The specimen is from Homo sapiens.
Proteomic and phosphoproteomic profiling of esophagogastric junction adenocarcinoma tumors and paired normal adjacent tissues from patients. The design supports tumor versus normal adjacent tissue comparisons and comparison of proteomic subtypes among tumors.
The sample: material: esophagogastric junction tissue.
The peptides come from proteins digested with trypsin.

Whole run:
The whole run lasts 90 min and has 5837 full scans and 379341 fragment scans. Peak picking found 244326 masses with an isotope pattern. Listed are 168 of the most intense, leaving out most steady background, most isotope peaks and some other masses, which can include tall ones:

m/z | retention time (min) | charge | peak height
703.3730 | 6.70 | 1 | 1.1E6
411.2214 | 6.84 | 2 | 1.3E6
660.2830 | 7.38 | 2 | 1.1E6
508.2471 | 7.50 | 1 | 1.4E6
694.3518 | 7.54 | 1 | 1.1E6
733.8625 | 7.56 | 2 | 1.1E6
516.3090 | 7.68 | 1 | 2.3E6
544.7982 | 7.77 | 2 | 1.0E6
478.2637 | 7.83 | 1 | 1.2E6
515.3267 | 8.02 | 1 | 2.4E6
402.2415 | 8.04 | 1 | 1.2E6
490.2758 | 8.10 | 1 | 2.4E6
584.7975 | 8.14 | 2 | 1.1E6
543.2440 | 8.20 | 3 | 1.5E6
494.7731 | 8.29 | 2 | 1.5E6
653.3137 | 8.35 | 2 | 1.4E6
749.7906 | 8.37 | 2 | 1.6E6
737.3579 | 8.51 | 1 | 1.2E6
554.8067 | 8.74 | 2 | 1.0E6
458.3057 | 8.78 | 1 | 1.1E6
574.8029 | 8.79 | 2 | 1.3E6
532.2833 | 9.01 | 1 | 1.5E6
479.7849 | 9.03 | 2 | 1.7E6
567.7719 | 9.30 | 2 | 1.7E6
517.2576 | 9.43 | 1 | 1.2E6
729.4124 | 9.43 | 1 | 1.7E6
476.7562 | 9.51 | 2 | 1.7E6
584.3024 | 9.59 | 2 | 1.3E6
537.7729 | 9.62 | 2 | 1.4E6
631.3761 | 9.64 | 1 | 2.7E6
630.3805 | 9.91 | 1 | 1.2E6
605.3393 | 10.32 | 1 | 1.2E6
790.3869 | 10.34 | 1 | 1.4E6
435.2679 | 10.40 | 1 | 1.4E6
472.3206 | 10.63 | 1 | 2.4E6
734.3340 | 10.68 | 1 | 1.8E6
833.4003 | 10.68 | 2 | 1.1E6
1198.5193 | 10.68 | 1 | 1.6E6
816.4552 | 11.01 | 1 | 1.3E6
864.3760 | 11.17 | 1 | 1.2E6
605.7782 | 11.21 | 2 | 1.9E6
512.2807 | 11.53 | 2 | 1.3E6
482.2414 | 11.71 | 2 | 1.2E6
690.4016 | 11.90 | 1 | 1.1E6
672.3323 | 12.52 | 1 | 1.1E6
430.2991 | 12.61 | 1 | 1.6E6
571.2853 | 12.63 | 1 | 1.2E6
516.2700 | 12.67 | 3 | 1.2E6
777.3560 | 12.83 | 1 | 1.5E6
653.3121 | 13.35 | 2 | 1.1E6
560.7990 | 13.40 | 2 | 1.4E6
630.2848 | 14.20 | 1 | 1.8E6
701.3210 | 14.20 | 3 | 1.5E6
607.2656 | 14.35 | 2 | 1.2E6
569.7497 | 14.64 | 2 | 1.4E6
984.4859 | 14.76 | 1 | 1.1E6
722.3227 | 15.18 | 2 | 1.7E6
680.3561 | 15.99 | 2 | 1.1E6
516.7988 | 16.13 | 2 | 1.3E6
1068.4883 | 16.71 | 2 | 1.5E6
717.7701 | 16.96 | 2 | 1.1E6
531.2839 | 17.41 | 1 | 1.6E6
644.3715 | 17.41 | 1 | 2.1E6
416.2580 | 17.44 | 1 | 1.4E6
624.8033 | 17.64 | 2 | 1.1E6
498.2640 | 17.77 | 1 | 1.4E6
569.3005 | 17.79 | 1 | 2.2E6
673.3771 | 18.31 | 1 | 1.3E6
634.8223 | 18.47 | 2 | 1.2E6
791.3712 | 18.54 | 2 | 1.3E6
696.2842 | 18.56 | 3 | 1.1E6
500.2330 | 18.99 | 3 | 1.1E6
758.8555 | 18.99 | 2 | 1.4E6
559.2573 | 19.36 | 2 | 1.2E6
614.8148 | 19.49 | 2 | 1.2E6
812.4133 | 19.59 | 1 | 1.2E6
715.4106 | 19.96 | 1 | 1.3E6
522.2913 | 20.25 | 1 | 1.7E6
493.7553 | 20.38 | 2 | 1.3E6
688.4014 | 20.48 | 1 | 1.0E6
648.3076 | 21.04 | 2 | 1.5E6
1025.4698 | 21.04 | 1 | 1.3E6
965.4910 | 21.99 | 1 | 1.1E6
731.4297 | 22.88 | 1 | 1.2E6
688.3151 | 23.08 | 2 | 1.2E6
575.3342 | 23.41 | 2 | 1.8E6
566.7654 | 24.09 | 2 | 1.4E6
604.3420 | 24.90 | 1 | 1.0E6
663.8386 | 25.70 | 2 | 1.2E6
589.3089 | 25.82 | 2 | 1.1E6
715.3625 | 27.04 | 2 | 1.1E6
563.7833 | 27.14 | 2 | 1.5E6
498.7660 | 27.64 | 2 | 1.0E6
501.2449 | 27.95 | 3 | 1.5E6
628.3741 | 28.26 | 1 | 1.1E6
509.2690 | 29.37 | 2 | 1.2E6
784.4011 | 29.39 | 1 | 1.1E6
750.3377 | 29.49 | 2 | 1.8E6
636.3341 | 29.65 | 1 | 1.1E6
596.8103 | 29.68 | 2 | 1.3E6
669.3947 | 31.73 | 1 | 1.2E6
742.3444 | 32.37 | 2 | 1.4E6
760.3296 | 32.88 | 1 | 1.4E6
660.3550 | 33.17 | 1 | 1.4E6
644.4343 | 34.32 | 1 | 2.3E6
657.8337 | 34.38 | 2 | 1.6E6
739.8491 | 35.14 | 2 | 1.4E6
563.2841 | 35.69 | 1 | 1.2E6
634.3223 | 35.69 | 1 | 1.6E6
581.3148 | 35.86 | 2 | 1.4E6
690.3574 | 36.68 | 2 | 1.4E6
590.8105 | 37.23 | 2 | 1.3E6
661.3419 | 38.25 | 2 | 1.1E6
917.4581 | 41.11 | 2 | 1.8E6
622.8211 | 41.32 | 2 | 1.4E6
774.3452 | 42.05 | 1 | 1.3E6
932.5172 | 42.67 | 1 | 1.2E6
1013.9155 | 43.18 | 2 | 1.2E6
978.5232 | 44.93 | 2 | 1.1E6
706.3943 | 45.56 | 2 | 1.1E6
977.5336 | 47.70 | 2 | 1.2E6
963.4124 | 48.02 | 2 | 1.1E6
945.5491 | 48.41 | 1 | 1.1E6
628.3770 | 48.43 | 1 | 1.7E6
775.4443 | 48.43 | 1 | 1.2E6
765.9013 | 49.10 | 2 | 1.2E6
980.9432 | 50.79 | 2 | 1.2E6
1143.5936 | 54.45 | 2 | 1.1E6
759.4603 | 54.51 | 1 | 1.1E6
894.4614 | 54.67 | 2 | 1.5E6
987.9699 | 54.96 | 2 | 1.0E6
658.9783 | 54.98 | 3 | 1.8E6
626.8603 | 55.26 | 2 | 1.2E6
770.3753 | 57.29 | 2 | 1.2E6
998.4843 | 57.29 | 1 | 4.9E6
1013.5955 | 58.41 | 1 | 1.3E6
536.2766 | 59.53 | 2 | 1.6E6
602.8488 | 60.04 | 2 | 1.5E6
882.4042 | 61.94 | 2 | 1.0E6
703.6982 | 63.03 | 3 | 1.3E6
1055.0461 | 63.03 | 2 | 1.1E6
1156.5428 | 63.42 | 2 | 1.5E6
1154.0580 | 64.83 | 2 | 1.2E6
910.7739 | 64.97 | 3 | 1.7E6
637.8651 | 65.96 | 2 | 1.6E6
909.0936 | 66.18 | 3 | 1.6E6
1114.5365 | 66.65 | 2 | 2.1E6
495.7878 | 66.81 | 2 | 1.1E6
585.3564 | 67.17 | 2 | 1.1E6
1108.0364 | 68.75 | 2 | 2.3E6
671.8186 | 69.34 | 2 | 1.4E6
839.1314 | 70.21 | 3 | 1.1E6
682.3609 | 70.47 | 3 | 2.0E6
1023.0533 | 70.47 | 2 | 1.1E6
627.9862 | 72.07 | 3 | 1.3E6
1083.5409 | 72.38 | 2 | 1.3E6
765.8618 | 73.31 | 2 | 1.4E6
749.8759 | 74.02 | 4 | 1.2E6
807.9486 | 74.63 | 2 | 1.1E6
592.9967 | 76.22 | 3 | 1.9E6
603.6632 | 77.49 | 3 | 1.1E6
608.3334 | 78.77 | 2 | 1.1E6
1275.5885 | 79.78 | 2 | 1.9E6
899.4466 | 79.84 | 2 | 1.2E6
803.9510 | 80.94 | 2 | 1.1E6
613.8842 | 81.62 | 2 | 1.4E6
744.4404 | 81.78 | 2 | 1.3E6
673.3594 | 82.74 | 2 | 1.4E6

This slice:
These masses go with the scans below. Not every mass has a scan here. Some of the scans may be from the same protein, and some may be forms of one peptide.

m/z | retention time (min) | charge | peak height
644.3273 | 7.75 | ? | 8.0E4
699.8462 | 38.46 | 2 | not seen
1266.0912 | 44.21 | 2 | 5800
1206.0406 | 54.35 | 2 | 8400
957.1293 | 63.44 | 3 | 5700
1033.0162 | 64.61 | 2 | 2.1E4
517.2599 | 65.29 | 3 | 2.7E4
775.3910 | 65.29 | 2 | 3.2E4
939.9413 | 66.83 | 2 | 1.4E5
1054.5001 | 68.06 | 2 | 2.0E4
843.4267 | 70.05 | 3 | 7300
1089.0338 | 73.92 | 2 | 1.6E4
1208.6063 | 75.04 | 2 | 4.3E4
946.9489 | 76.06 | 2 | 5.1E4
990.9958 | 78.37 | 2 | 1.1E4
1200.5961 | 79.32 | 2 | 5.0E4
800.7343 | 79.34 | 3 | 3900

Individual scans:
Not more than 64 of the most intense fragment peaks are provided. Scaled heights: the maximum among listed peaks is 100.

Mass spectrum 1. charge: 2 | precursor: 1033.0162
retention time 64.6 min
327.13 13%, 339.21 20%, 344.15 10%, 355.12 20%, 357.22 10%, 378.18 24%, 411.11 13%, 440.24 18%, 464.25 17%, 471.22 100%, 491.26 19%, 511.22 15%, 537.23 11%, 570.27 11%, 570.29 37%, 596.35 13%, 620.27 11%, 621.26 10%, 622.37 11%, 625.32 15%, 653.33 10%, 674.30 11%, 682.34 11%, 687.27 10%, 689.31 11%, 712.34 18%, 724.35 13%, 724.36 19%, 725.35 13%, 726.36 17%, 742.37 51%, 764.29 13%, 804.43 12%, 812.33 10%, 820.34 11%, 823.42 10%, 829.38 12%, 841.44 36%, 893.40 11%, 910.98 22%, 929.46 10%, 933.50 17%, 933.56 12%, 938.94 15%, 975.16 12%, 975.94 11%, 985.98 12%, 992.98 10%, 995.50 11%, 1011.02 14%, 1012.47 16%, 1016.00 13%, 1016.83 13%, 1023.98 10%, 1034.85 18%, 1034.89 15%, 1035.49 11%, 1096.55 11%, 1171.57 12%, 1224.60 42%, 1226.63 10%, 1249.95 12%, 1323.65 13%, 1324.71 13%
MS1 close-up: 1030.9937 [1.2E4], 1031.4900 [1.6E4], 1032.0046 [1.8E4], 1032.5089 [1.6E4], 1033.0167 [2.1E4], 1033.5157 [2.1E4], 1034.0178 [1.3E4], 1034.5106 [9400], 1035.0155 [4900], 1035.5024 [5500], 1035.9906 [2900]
Proposed sequence: DQQVVTAVEYQEAILAC[Carbamidomethyl]K
Confidence: 90%
Protein: Junctional adhesion molecule B (JAM2, P57087)
Labelled peaks: [(378.18, "y3+"), (491.26, "y4+"), (804.43, "y7+"), (1224.60, "y10+"), (1323.65, "y11+"), (471.22, "b4+"), (570.29, "b5+"), (742.37, "b7+"), (841.44, "b8+"), (355.12, "b3-NH3+"), (653.33, "b6-H2O+"), (724.36, "b7-H2O+"), (725.35, "b7-NH3+"), (823.42, "b8-H2O+"), (344.15, "a3+")]

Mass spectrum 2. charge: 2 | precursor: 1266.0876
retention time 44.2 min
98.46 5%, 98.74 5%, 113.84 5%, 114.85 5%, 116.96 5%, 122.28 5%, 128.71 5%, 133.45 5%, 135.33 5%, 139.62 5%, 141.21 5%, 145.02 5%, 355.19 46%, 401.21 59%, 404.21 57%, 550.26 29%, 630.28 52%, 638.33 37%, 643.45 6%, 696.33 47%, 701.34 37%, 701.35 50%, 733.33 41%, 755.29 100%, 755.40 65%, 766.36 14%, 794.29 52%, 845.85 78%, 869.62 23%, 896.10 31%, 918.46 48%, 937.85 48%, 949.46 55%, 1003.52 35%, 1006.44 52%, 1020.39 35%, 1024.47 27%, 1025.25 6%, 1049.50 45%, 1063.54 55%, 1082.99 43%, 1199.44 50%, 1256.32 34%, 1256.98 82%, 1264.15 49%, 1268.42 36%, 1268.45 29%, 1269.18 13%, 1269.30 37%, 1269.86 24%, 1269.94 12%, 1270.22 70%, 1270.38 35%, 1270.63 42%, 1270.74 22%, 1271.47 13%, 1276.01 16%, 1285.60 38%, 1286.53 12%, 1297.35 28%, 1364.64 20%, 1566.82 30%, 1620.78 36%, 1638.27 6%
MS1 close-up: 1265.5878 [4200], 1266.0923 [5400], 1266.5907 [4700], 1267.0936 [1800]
Proposed sequence: unassigned

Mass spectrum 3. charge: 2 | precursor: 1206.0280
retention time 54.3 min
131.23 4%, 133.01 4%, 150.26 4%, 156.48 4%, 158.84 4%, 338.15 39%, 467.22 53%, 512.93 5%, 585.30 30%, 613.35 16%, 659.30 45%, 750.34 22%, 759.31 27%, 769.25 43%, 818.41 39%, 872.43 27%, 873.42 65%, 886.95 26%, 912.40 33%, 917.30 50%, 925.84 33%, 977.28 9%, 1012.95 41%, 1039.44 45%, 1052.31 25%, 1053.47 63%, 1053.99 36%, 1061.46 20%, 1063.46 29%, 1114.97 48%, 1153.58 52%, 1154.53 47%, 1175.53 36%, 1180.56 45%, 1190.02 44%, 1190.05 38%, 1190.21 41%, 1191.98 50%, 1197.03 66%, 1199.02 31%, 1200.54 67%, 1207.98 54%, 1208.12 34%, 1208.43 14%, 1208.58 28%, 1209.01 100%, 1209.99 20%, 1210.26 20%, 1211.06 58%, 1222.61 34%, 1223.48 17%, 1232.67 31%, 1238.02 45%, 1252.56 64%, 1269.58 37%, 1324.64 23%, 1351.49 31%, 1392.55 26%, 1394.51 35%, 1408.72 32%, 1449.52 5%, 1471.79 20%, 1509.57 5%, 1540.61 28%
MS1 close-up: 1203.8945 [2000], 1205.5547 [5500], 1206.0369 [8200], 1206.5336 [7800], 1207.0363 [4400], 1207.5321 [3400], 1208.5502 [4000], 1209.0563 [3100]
Proposed sequence: VSEALLDGSFGNC[Carbamidomethyl]SSQYEEYR
Confidence: 90%
Protein: N-alpha-acetyltransferase 16, NatA auxiliary subunit (NAA16, Q6N069)
Labelled peaks: [(467.22, "y3+"), (1061.46, "y8+"), (1392.55, "y11+"), (1012.95, "y17++"), (613.35, "b6+"), (872.43, "b9+"), (1039.44, "y18-H2O++"), (1197.03, "precursor-H2O++")]

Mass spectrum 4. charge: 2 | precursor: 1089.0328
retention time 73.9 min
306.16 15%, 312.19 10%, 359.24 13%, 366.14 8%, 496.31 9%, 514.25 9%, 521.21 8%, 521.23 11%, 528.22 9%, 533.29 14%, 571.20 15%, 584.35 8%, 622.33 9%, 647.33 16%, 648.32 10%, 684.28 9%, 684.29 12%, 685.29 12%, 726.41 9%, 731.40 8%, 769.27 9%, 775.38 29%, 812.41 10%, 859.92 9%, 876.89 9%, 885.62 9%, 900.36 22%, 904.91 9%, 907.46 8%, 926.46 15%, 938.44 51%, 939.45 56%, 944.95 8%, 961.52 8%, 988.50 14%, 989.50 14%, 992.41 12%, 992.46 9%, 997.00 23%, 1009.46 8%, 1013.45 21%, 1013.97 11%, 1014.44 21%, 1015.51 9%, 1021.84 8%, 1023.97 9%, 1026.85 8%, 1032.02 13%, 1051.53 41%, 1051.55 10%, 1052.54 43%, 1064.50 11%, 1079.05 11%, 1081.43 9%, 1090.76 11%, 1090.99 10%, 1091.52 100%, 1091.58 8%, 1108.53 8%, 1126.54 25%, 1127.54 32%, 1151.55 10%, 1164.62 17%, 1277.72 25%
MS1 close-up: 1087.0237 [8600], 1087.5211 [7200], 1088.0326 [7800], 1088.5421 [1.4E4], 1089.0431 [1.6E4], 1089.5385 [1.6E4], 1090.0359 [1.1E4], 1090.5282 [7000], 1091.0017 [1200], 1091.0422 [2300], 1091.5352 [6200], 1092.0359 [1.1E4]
Proposed sequence: IDYEYSELILYQNQVMR
Confidence: 99%
Protein: N-alpha-acetyltransferase 16, NatA auxiliary subunit (NAA16, Q6N069)
Labelled peaks: [(306.16, "y2+"), (533.29, "y4+"), (647.33, "y5+"), (775.38, "y6+"), (938.44, "y7+"), (1051.53, "y8+"), (1164.62, "y9+"), (1277.72, "y10+"), (521.23, "b4+"), (684.29, "b5+"), (900.36, "b7+"), (1013.45, "b8+"), (1126.54, "b9+"), (1023.97, "y16-NH3++"), (1108.53, "b9-H2O+"), (939.45, "y7+ M+1"), (1052.54, "y8+ M+1"), (1127.54, "b9+ M+1")]

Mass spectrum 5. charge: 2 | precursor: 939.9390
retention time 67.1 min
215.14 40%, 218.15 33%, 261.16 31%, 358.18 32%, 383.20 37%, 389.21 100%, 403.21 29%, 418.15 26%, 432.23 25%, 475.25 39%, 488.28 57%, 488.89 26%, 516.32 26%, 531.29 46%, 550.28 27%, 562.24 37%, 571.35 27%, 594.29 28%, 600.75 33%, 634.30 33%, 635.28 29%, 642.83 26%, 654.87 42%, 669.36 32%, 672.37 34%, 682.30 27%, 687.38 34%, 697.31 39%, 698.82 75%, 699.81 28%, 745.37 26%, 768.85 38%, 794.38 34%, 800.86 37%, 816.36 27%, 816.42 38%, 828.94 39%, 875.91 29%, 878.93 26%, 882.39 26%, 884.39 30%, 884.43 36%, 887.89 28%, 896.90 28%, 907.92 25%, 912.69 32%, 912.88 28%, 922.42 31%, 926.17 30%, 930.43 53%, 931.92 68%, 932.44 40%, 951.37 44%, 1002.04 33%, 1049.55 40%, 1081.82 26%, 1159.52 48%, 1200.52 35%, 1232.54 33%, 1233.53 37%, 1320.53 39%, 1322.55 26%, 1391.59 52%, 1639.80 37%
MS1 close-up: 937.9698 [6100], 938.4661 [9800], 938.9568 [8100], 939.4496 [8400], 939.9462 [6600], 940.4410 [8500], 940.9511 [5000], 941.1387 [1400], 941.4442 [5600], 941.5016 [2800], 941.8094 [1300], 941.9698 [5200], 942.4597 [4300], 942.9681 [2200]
Proposed sequence: IFQVAQELSGEDMHQF
Confidence: 85%
Close rivals: another sequence or form 15%
Protein: Translin-associated protein X (TSNAX, Q99598)
Labelled peaks: [(562.24, "y4+"), (1320.53, "y11+"), (1391.59, "y12+"), (261.16, "b2+"), (389.21, "b3+"), (488.28, "b4+"), (687.38, "b6+"), (816.42, "b7+"), (800.86, "y14-H2O++"), (669.36, "b6-H2O+")]

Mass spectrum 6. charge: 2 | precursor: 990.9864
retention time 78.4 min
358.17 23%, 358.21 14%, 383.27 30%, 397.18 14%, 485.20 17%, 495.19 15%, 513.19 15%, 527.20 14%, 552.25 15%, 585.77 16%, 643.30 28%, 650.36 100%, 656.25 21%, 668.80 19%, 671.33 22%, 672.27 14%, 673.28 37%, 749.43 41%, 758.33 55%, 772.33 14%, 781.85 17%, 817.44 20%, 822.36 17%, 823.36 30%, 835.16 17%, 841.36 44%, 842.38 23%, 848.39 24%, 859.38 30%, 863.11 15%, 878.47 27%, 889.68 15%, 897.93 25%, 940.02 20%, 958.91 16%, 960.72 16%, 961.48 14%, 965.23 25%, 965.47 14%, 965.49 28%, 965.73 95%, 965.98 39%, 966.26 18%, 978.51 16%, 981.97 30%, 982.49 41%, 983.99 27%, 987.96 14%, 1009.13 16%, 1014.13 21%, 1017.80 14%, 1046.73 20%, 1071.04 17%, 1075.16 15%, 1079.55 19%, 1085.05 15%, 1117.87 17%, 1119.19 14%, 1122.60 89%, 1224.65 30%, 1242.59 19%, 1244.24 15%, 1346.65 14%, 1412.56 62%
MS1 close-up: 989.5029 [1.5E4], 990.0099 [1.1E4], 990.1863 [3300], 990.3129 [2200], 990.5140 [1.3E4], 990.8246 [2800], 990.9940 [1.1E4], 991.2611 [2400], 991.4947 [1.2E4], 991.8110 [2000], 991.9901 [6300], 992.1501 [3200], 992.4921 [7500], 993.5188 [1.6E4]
Proposed sequence: SVGNGDIDTPFEVSQFLR
Confidence: 90%
Protein: Translin-associated protein X (TSNAX, Q99598)
Labelled peaks: [(650.36, "y5+"), (749.43, "y6+"), (878.47, "y7+"), (1122.60, "y9+"), (897.93, "y16++"), (358.17, "b4+"), (643.30, "b7+"), (758.33, "b8+"), (859.38, "b9+"), (397.18, "b5-H2O+"), (513.19, "b6-NH3+"), (841.36, "b9-H2O+"), (981.97, "precursor-H2O++"), (982.49, "precursor-NH3++")]

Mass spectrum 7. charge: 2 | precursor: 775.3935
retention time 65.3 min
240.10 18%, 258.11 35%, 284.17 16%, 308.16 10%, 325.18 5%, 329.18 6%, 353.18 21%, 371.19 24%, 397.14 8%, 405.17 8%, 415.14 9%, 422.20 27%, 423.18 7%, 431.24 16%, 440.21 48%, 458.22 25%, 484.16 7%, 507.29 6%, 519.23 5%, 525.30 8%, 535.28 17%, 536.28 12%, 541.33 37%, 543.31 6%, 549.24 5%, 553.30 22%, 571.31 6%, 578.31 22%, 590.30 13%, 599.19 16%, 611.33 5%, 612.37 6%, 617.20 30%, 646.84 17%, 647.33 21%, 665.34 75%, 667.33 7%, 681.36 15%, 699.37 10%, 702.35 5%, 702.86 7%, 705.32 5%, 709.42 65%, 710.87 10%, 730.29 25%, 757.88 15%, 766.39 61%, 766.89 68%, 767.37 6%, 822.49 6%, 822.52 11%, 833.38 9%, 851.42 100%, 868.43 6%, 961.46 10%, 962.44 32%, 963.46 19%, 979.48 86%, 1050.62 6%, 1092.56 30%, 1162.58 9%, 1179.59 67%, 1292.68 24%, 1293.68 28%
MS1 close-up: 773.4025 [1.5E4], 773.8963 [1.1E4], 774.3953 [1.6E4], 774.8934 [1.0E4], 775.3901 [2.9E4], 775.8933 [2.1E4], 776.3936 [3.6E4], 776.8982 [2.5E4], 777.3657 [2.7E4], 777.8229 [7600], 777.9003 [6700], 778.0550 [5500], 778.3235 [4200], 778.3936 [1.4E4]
Proposed sequence: EQLSIQWSFFHK
Confidence: 99%
Protein: V-set and immunoglobulin domain-containing protein 1 (VSIG1, Q86XK7)
Labelled peaks: [(284.17, "y2+"), (431.24, "y3+"), (578.31, "y4+"), (665.34, "y5+"), (851.42, "y6+"), (979.48, "y7+"), (1092.56, "y8+"), (1179.59, "y9+"), (590.30, "y9++"), (1292.68, "y10+"), (646.84, "y10++"), (710.87, "y11++"), (258.11, "b2+"), (371.19, "b3+"), (458.22, "b4+"), (571.31, "b5+"), (699.37, "b6+"), (702.35, "b11++"), (647.33, "y5-H2O+"), (961.46, "y7-H2O+"), (962.44, "y7-NH3+"), (1162.58, "y9-NH3+"), (240.10, "b2-H2O+"), (353.18, "b3-H2O+"), (440.21, "b4-H2O+"), (553.30, "b5-H2O+"), (681.36, "b6-H2O+"), (868.43, "b7-NH3+"), (543.31, "a5+"), (766.39, "precursor-H2O++"), (766.89, "precursor-NH3++"), (329.18, "internal-QLS"), (519.23, "internal-SFFH"), (549.24, "internal-QWSF"), (1293.68, "y10+ M+1")]

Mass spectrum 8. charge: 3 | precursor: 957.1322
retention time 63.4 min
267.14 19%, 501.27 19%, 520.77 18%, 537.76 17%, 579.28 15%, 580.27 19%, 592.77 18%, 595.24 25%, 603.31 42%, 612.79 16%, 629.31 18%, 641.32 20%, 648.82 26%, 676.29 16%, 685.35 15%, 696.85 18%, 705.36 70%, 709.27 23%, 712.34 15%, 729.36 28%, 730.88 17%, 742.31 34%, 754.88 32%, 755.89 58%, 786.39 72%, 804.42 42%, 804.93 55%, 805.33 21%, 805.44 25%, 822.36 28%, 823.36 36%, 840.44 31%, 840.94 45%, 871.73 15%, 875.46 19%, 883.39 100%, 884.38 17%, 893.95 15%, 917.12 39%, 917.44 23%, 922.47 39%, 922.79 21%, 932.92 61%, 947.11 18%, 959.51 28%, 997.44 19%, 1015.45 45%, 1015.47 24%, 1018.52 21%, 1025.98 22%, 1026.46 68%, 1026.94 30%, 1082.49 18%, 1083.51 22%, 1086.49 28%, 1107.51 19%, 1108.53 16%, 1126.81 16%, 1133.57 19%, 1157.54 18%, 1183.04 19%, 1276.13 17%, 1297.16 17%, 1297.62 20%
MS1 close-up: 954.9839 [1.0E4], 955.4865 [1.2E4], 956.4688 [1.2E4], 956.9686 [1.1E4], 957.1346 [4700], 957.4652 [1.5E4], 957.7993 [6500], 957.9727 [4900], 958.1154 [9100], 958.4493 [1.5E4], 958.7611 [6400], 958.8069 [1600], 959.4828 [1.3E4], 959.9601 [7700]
Proposed sequence: unknown

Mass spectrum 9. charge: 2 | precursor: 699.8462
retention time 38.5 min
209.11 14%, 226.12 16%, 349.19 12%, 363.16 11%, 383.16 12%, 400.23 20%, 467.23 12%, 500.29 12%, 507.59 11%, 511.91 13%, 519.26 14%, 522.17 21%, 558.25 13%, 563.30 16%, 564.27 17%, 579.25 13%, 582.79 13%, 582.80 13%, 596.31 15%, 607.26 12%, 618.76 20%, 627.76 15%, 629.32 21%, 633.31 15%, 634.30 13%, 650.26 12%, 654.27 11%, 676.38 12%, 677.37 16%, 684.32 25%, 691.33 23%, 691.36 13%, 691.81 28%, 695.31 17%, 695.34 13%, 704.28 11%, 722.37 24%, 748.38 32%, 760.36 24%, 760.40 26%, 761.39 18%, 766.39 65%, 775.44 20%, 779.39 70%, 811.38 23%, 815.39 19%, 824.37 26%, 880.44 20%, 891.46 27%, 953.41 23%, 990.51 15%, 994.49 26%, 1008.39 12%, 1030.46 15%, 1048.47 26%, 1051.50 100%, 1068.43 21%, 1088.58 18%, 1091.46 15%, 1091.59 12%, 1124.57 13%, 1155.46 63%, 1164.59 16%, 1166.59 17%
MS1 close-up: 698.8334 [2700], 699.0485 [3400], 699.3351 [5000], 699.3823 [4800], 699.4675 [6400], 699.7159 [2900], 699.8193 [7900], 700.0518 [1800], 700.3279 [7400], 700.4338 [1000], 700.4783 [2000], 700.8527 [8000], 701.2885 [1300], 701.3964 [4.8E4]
Proposed sequence: SFIGNTGPYEVSK
Confidence: 99%
Protein: Translin-associated protein X (TSNAX, Q99598)
Labelled peaks: [(722.37, "y6+"), (779.39, "y7+"), (880.44, "y8+"), (994.49, "y9+"), (1051.50, "y10+"), (1164.59, "y11+"), (582.80, "y11++"), (519.26, "b5+"), (761.39, "y7-H2O+"), (1048.47, "b10-H2O+"), (691.33, "precursor-NH3++")]

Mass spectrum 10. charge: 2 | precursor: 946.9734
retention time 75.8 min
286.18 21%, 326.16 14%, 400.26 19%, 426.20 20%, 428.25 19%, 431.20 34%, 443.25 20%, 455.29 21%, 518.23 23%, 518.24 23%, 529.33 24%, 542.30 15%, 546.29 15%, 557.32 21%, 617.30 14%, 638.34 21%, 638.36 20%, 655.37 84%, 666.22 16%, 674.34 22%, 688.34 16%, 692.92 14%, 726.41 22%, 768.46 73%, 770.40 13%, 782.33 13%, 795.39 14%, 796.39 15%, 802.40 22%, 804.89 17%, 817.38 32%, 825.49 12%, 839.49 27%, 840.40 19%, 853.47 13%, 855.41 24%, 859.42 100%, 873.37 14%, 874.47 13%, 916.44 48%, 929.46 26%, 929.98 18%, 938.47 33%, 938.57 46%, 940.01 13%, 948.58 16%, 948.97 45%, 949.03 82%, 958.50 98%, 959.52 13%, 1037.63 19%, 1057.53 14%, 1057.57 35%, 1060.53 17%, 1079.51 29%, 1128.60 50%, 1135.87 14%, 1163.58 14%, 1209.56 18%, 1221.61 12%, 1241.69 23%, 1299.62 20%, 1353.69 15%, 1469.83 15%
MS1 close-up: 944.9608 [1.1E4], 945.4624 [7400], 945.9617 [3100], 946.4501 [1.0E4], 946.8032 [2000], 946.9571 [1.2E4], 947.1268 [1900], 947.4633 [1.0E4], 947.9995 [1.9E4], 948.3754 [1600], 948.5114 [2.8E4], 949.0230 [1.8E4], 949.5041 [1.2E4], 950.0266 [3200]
Proposed sequence: AITTGLQEYVEAVSFQH
Confidence: 99%
Protein: Translin-associated protein X (TSNAX, Q99598)
Labelled peaks: [(431.20, "y3+"), (518.24, "y4+"), (617.30, "y5+"), (688.34, "y6+"), (817.38, "y7+"), (916.44, "y8+"), (1079.51, "y9+"), (286.18, "b3+"), (557.32, "b6+"), (795.39, "y14-H2O++"), (529.33, "a6+"), (938.47, "precursor-NH3++")]

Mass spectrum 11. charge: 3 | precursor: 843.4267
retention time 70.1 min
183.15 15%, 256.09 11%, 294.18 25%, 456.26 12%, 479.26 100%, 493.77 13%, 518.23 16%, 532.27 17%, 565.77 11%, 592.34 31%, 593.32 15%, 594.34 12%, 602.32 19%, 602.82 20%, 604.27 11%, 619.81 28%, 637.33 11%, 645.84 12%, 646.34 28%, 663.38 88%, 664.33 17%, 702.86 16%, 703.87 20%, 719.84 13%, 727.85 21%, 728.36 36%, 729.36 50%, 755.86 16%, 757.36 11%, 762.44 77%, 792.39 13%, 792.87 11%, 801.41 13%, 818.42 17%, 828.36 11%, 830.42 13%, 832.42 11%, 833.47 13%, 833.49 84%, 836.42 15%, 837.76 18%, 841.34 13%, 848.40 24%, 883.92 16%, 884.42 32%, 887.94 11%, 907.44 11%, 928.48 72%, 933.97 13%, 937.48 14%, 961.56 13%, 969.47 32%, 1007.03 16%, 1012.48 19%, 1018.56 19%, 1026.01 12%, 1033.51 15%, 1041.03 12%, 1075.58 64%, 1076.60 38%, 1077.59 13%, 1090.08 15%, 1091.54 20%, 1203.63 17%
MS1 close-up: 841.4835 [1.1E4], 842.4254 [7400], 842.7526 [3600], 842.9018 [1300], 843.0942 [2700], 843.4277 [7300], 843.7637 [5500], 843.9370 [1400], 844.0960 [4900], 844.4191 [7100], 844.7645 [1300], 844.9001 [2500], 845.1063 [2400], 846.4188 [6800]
Proposed sequence: KEMEPISIYFSQGGQAVAIGQFK
Confidence: 99%
Protein: V-set and immunoglobulin domain-containing protein 1 (VSIG1, Q86XK7)
Labelled peaks: [(294.18, "y2+"), (479.26, "y4+"), (592.34, "y5+"), (663.38, "y6+"), (762.44, "y7+"), (833.49, "y8+"), (1018.56, "y10+"), (1075.58, "y11+"), (1203.63, "y12+"), (602.32, "y12++"), (645.84, "y13++"), (518.23, "b4+"), (728.36, "b6+"), (928.48, "b8+"), (1091.54, "b9+"), (619.81, "b10++"), (755.86, "b13++"), (848.40, "b15++"), (883.92, "b16++"), (637.33, "y13-NH3++"), (792.39, "y15-NH3++"), (837.76, "precursor-NH3+++"), (602.82, "y12++ M+1"), (884.42, "b16++ M+1")]

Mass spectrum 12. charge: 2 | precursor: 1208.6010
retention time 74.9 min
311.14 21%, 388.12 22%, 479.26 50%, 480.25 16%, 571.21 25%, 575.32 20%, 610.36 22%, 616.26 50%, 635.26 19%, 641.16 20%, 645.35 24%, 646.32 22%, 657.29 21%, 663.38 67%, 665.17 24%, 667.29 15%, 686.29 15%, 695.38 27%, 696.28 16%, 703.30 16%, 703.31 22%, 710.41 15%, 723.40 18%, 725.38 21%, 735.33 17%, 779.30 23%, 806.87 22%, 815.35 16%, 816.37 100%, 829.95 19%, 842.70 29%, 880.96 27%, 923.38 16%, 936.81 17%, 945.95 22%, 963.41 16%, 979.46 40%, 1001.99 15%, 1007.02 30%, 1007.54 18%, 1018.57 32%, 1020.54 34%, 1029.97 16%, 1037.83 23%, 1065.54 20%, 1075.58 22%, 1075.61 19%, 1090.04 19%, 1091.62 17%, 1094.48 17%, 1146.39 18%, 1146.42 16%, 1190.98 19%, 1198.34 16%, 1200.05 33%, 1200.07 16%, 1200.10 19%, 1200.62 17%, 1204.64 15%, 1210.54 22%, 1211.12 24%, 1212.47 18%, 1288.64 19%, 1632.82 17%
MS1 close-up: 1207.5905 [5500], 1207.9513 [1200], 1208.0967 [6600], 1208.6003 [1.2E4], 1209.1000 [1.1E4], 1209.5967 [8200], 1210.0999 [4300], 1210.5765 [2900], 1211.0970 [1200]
Against scan 11, the neutral mass is about 112.07 Da lighter. The peaks in common include that scan's y4+, y6+, y10+ and y11+. Shifted by that mass: scan 11's b9+ to 979.46 (b8+ here).
Proposed sequence: EM[Oxidation]EPISIYFSQGGQAVAIGQFK
Confidence: 90%
Protein: V-set and immunoglobulin domain-containing protein 1 (VSIG1, Q86XK7)
Labelled peaks: [(479.26, "y4+"), (663.38, "y6+"), (1018.57, "y10+"), (1075.58, "y11+"), (616.26, "b5+"), (703.30, "b6+"), (816.37, "b7+"), (979.46, "b8+"), (575.32, "y5-NH3+"), (388.12, "b3-H2O+"), (1200.07, "precursor-NH3++")]

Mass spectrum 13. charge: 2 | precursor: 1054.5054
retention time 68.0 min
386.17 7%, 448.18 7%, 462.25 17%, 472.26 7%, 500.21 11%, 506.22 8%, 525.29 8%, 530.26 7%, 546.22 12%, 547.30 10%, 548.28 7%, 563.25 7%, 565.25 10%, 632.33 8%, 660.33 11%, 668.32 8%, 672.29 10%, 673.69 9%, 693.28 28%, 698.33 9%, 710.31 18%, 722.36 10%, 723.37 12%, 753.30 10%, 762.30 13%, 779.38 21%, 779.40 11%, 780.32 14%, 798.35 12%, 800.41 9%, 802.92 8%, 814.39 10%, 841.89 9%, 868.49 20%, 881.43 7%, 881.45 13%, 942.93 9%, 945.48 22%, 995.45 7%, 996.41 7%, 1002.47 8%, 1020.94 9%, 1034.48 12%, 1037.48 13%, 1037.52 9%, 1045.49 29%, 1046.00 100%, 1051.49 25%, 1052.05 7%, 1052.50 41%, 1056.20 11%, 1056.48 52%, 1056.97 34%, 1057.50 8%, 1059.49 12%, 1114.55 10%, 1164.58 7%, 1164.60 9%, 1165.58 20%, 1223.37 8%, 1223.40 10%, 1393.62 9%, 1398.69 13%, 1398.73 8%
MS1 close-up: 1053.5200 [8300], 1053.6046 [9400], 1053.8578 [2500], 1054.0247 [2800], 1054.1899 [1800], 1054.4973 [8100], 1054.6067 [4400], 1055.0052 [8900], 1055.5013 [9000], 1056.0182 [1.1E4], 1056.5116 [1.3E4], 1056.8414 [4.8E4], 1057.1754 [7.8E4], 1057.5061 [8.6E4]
Relative to scan 9, the neutral mass is about 709.32 Da heavier. The peaks in common include that scan's y6+, y7+, y10+ and y11+.
Proposed sequence: QVYDGFSFIGNTGPYEVSK
Confidence: 90%
Protein: Translin-associated protein X (TSNAX, Q99598)
Labelled peaks: [(462.25, "y4+"), (722.36, "y6+"), (779.38, "y7+"), (1051.49, "y10+"), (1164.58, "y11+"), (1398.69, "y13+"), (506.22, "b4+"), (563.25, "b5+"), (710.31, "b6+"), (1057.50, "b9+"), (1034.48, "y10-NH3+"), (546.22, "b5-NH3+"), (693.28, "b6-NH3+"), (780.32, "b7-NH3+"), (1045.49, "precursor-H2O++"), (1046.00, "precursor-NH3++")]

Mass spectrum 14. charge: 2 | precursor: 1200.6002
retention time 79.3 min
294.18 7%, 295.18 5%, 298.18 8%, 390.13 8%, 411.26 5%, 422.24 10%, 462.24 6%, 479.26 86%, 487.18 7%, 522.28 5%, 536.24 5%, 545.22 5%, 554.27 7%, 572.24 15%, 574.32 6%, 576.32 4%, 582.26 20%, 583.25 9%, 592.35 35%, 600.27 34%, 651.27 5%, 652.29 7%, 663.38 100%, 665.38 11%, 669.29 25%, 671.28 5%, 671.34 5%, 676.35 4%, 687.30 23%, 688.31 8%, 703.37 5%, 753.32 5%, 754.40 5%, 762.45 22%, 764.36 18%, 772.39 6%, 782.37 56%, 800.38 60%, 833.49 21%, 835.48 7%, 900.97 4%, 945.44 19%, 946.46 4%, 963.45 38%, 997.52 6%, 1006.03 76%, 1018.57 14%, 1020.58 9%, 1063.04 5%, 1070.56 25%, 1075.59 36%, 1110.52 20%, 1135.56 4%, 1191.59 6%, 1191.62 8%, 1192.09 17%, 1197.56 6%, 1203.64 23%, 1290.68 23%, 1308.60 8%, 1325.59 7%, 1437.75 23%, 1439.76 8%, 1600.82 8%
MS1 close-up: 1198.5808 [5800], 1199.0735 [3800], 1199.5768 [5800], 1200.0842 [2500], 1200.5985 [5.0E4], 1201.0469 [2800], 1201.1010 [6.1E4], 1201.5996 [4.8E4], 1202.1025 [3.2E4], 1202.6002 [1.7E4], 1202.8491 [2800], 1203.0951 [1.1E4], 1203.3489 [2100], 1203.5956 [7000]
Against scan 12, this peptide measures about 16.00 Da lighter. Shared peaks include scan 12's y4+, y6+, y10+ and y11+. Moved by the same mass: scan 12's b5+ to 600.27, b6+ to 687.30, b8+ to 963.45.
Proposed sequence: EMEPISIYFSQGGQAVAIGQFK
Confidence: 99%
Protein: V-set and immunoglobulin domain-containing protein 1 (VSIG1, Q86XK7)
Labelled peaks: [(294.18, "y2+"), (422.24, "y3+"), (479.26, "y4+"), (592.35, "y5+"), (663.38, "y6+"), (762.45, "y7+"), (833.49, "y8+"), (1018.57, "y10+"), (1075.59, "y11+"), (1203.64, "y12+"), (1290.68, "y13+"), (1437.75, "y14+"), (1600.82, "y15+"), (900.97, "y17++"), (1006.03, "y19++"), (1070.56, "y20++"), (390.13, "b3+"), (487.18, "b4+"), (600.27, "b5+"), (687.30, "b6+"), (800.38, "b7+"), (963.45, "b8+"), (1110.52, "b9+"), (1325.59, "b11+"), (462.24, "y4-NH3+"), (997.52, "y19-NH3++"), (582.26, "b5-H2O+"), (669.29, "b6-H2O+"), (782.37, "b7-H2O+"), (945.44, "b8-H2O+"), (772.39, "a7+"), (1191.59, "precursor-H2O++"), (1192.09, "precursor-NH3++"), (298.18, "internal-PIS"), (411.26, "internal-PISI"), (574.32, "internal-PISIY")]

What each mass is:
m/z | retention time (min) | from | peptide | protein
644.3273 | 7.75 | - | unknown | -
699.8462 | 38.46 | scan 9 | SFIGNTGPYEVSK | TSNAX
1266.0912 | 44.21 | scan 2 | unknown | -
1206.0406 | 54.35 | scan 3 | VSEALLDGSFGNC[Carbamidomethyl]SSQYEEYR | NAA16
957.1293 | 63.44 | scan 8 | unknown | -
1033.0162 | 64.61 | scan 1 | DQQVVTAVEYQEAILAC[Carbamidomethyl]K | JAM2
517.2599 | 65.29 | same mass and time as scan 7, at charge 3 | EQLSIQWSFFHK | VSIG1
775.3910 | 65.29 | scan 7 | EQLSIQWSFFHK | VSIG1
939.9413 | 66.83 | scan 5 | IFQVAQELSGEDMHQF | TSNAX
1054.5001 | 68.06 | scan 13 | QVYDGFSFIGNTGPYEVSK | TSNAX
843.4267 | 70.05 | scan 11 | KEMEPISIYFSQGGQAVAIGQFK | VSIG1
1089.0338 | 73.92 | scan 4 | IDYEYSELILYQNQVMR | NAA16
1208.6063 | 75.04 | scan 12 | EM[Oxidation]EPISIYFSQGGQAVAIGQFK | VSIG1
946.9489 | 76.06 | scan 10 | AITTGLQEYVEAVSFQH | TSNAX
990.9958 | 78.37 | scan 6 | SVGNGDIDTPFEVSQFLR | TSNAX
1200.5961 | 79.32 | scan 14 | EMEPISIYFSQGGQAVAIGQFK | VSIG1
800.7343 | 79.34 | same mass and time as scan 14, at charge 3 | EMEPISIYFSQGGQAVAIGQFK | VSIG1

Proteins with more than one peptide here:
- Scans 3 and 4: 2 peptides of N-alpha-acetyltransferase 16, NatA auxiliary subunit (NAA16, Q6N069). These scans cover residues 185-201 and 804-824 of its 864 residues.
- Scans 5, 6, 9, 10 and 13: 5 peptides of Translin-associated protein X (TSNAX, Q99598). These scans cover residues 101-116, 119-135 and 205-241 of its 290 residues.
- Scans 7, 11, 12 and 14: 3 peptides of V-set and immunoglobulin domain-containing protein 1 (VSIG1, Q86XK7). These scans cover residues 53-87 of its 387 residues.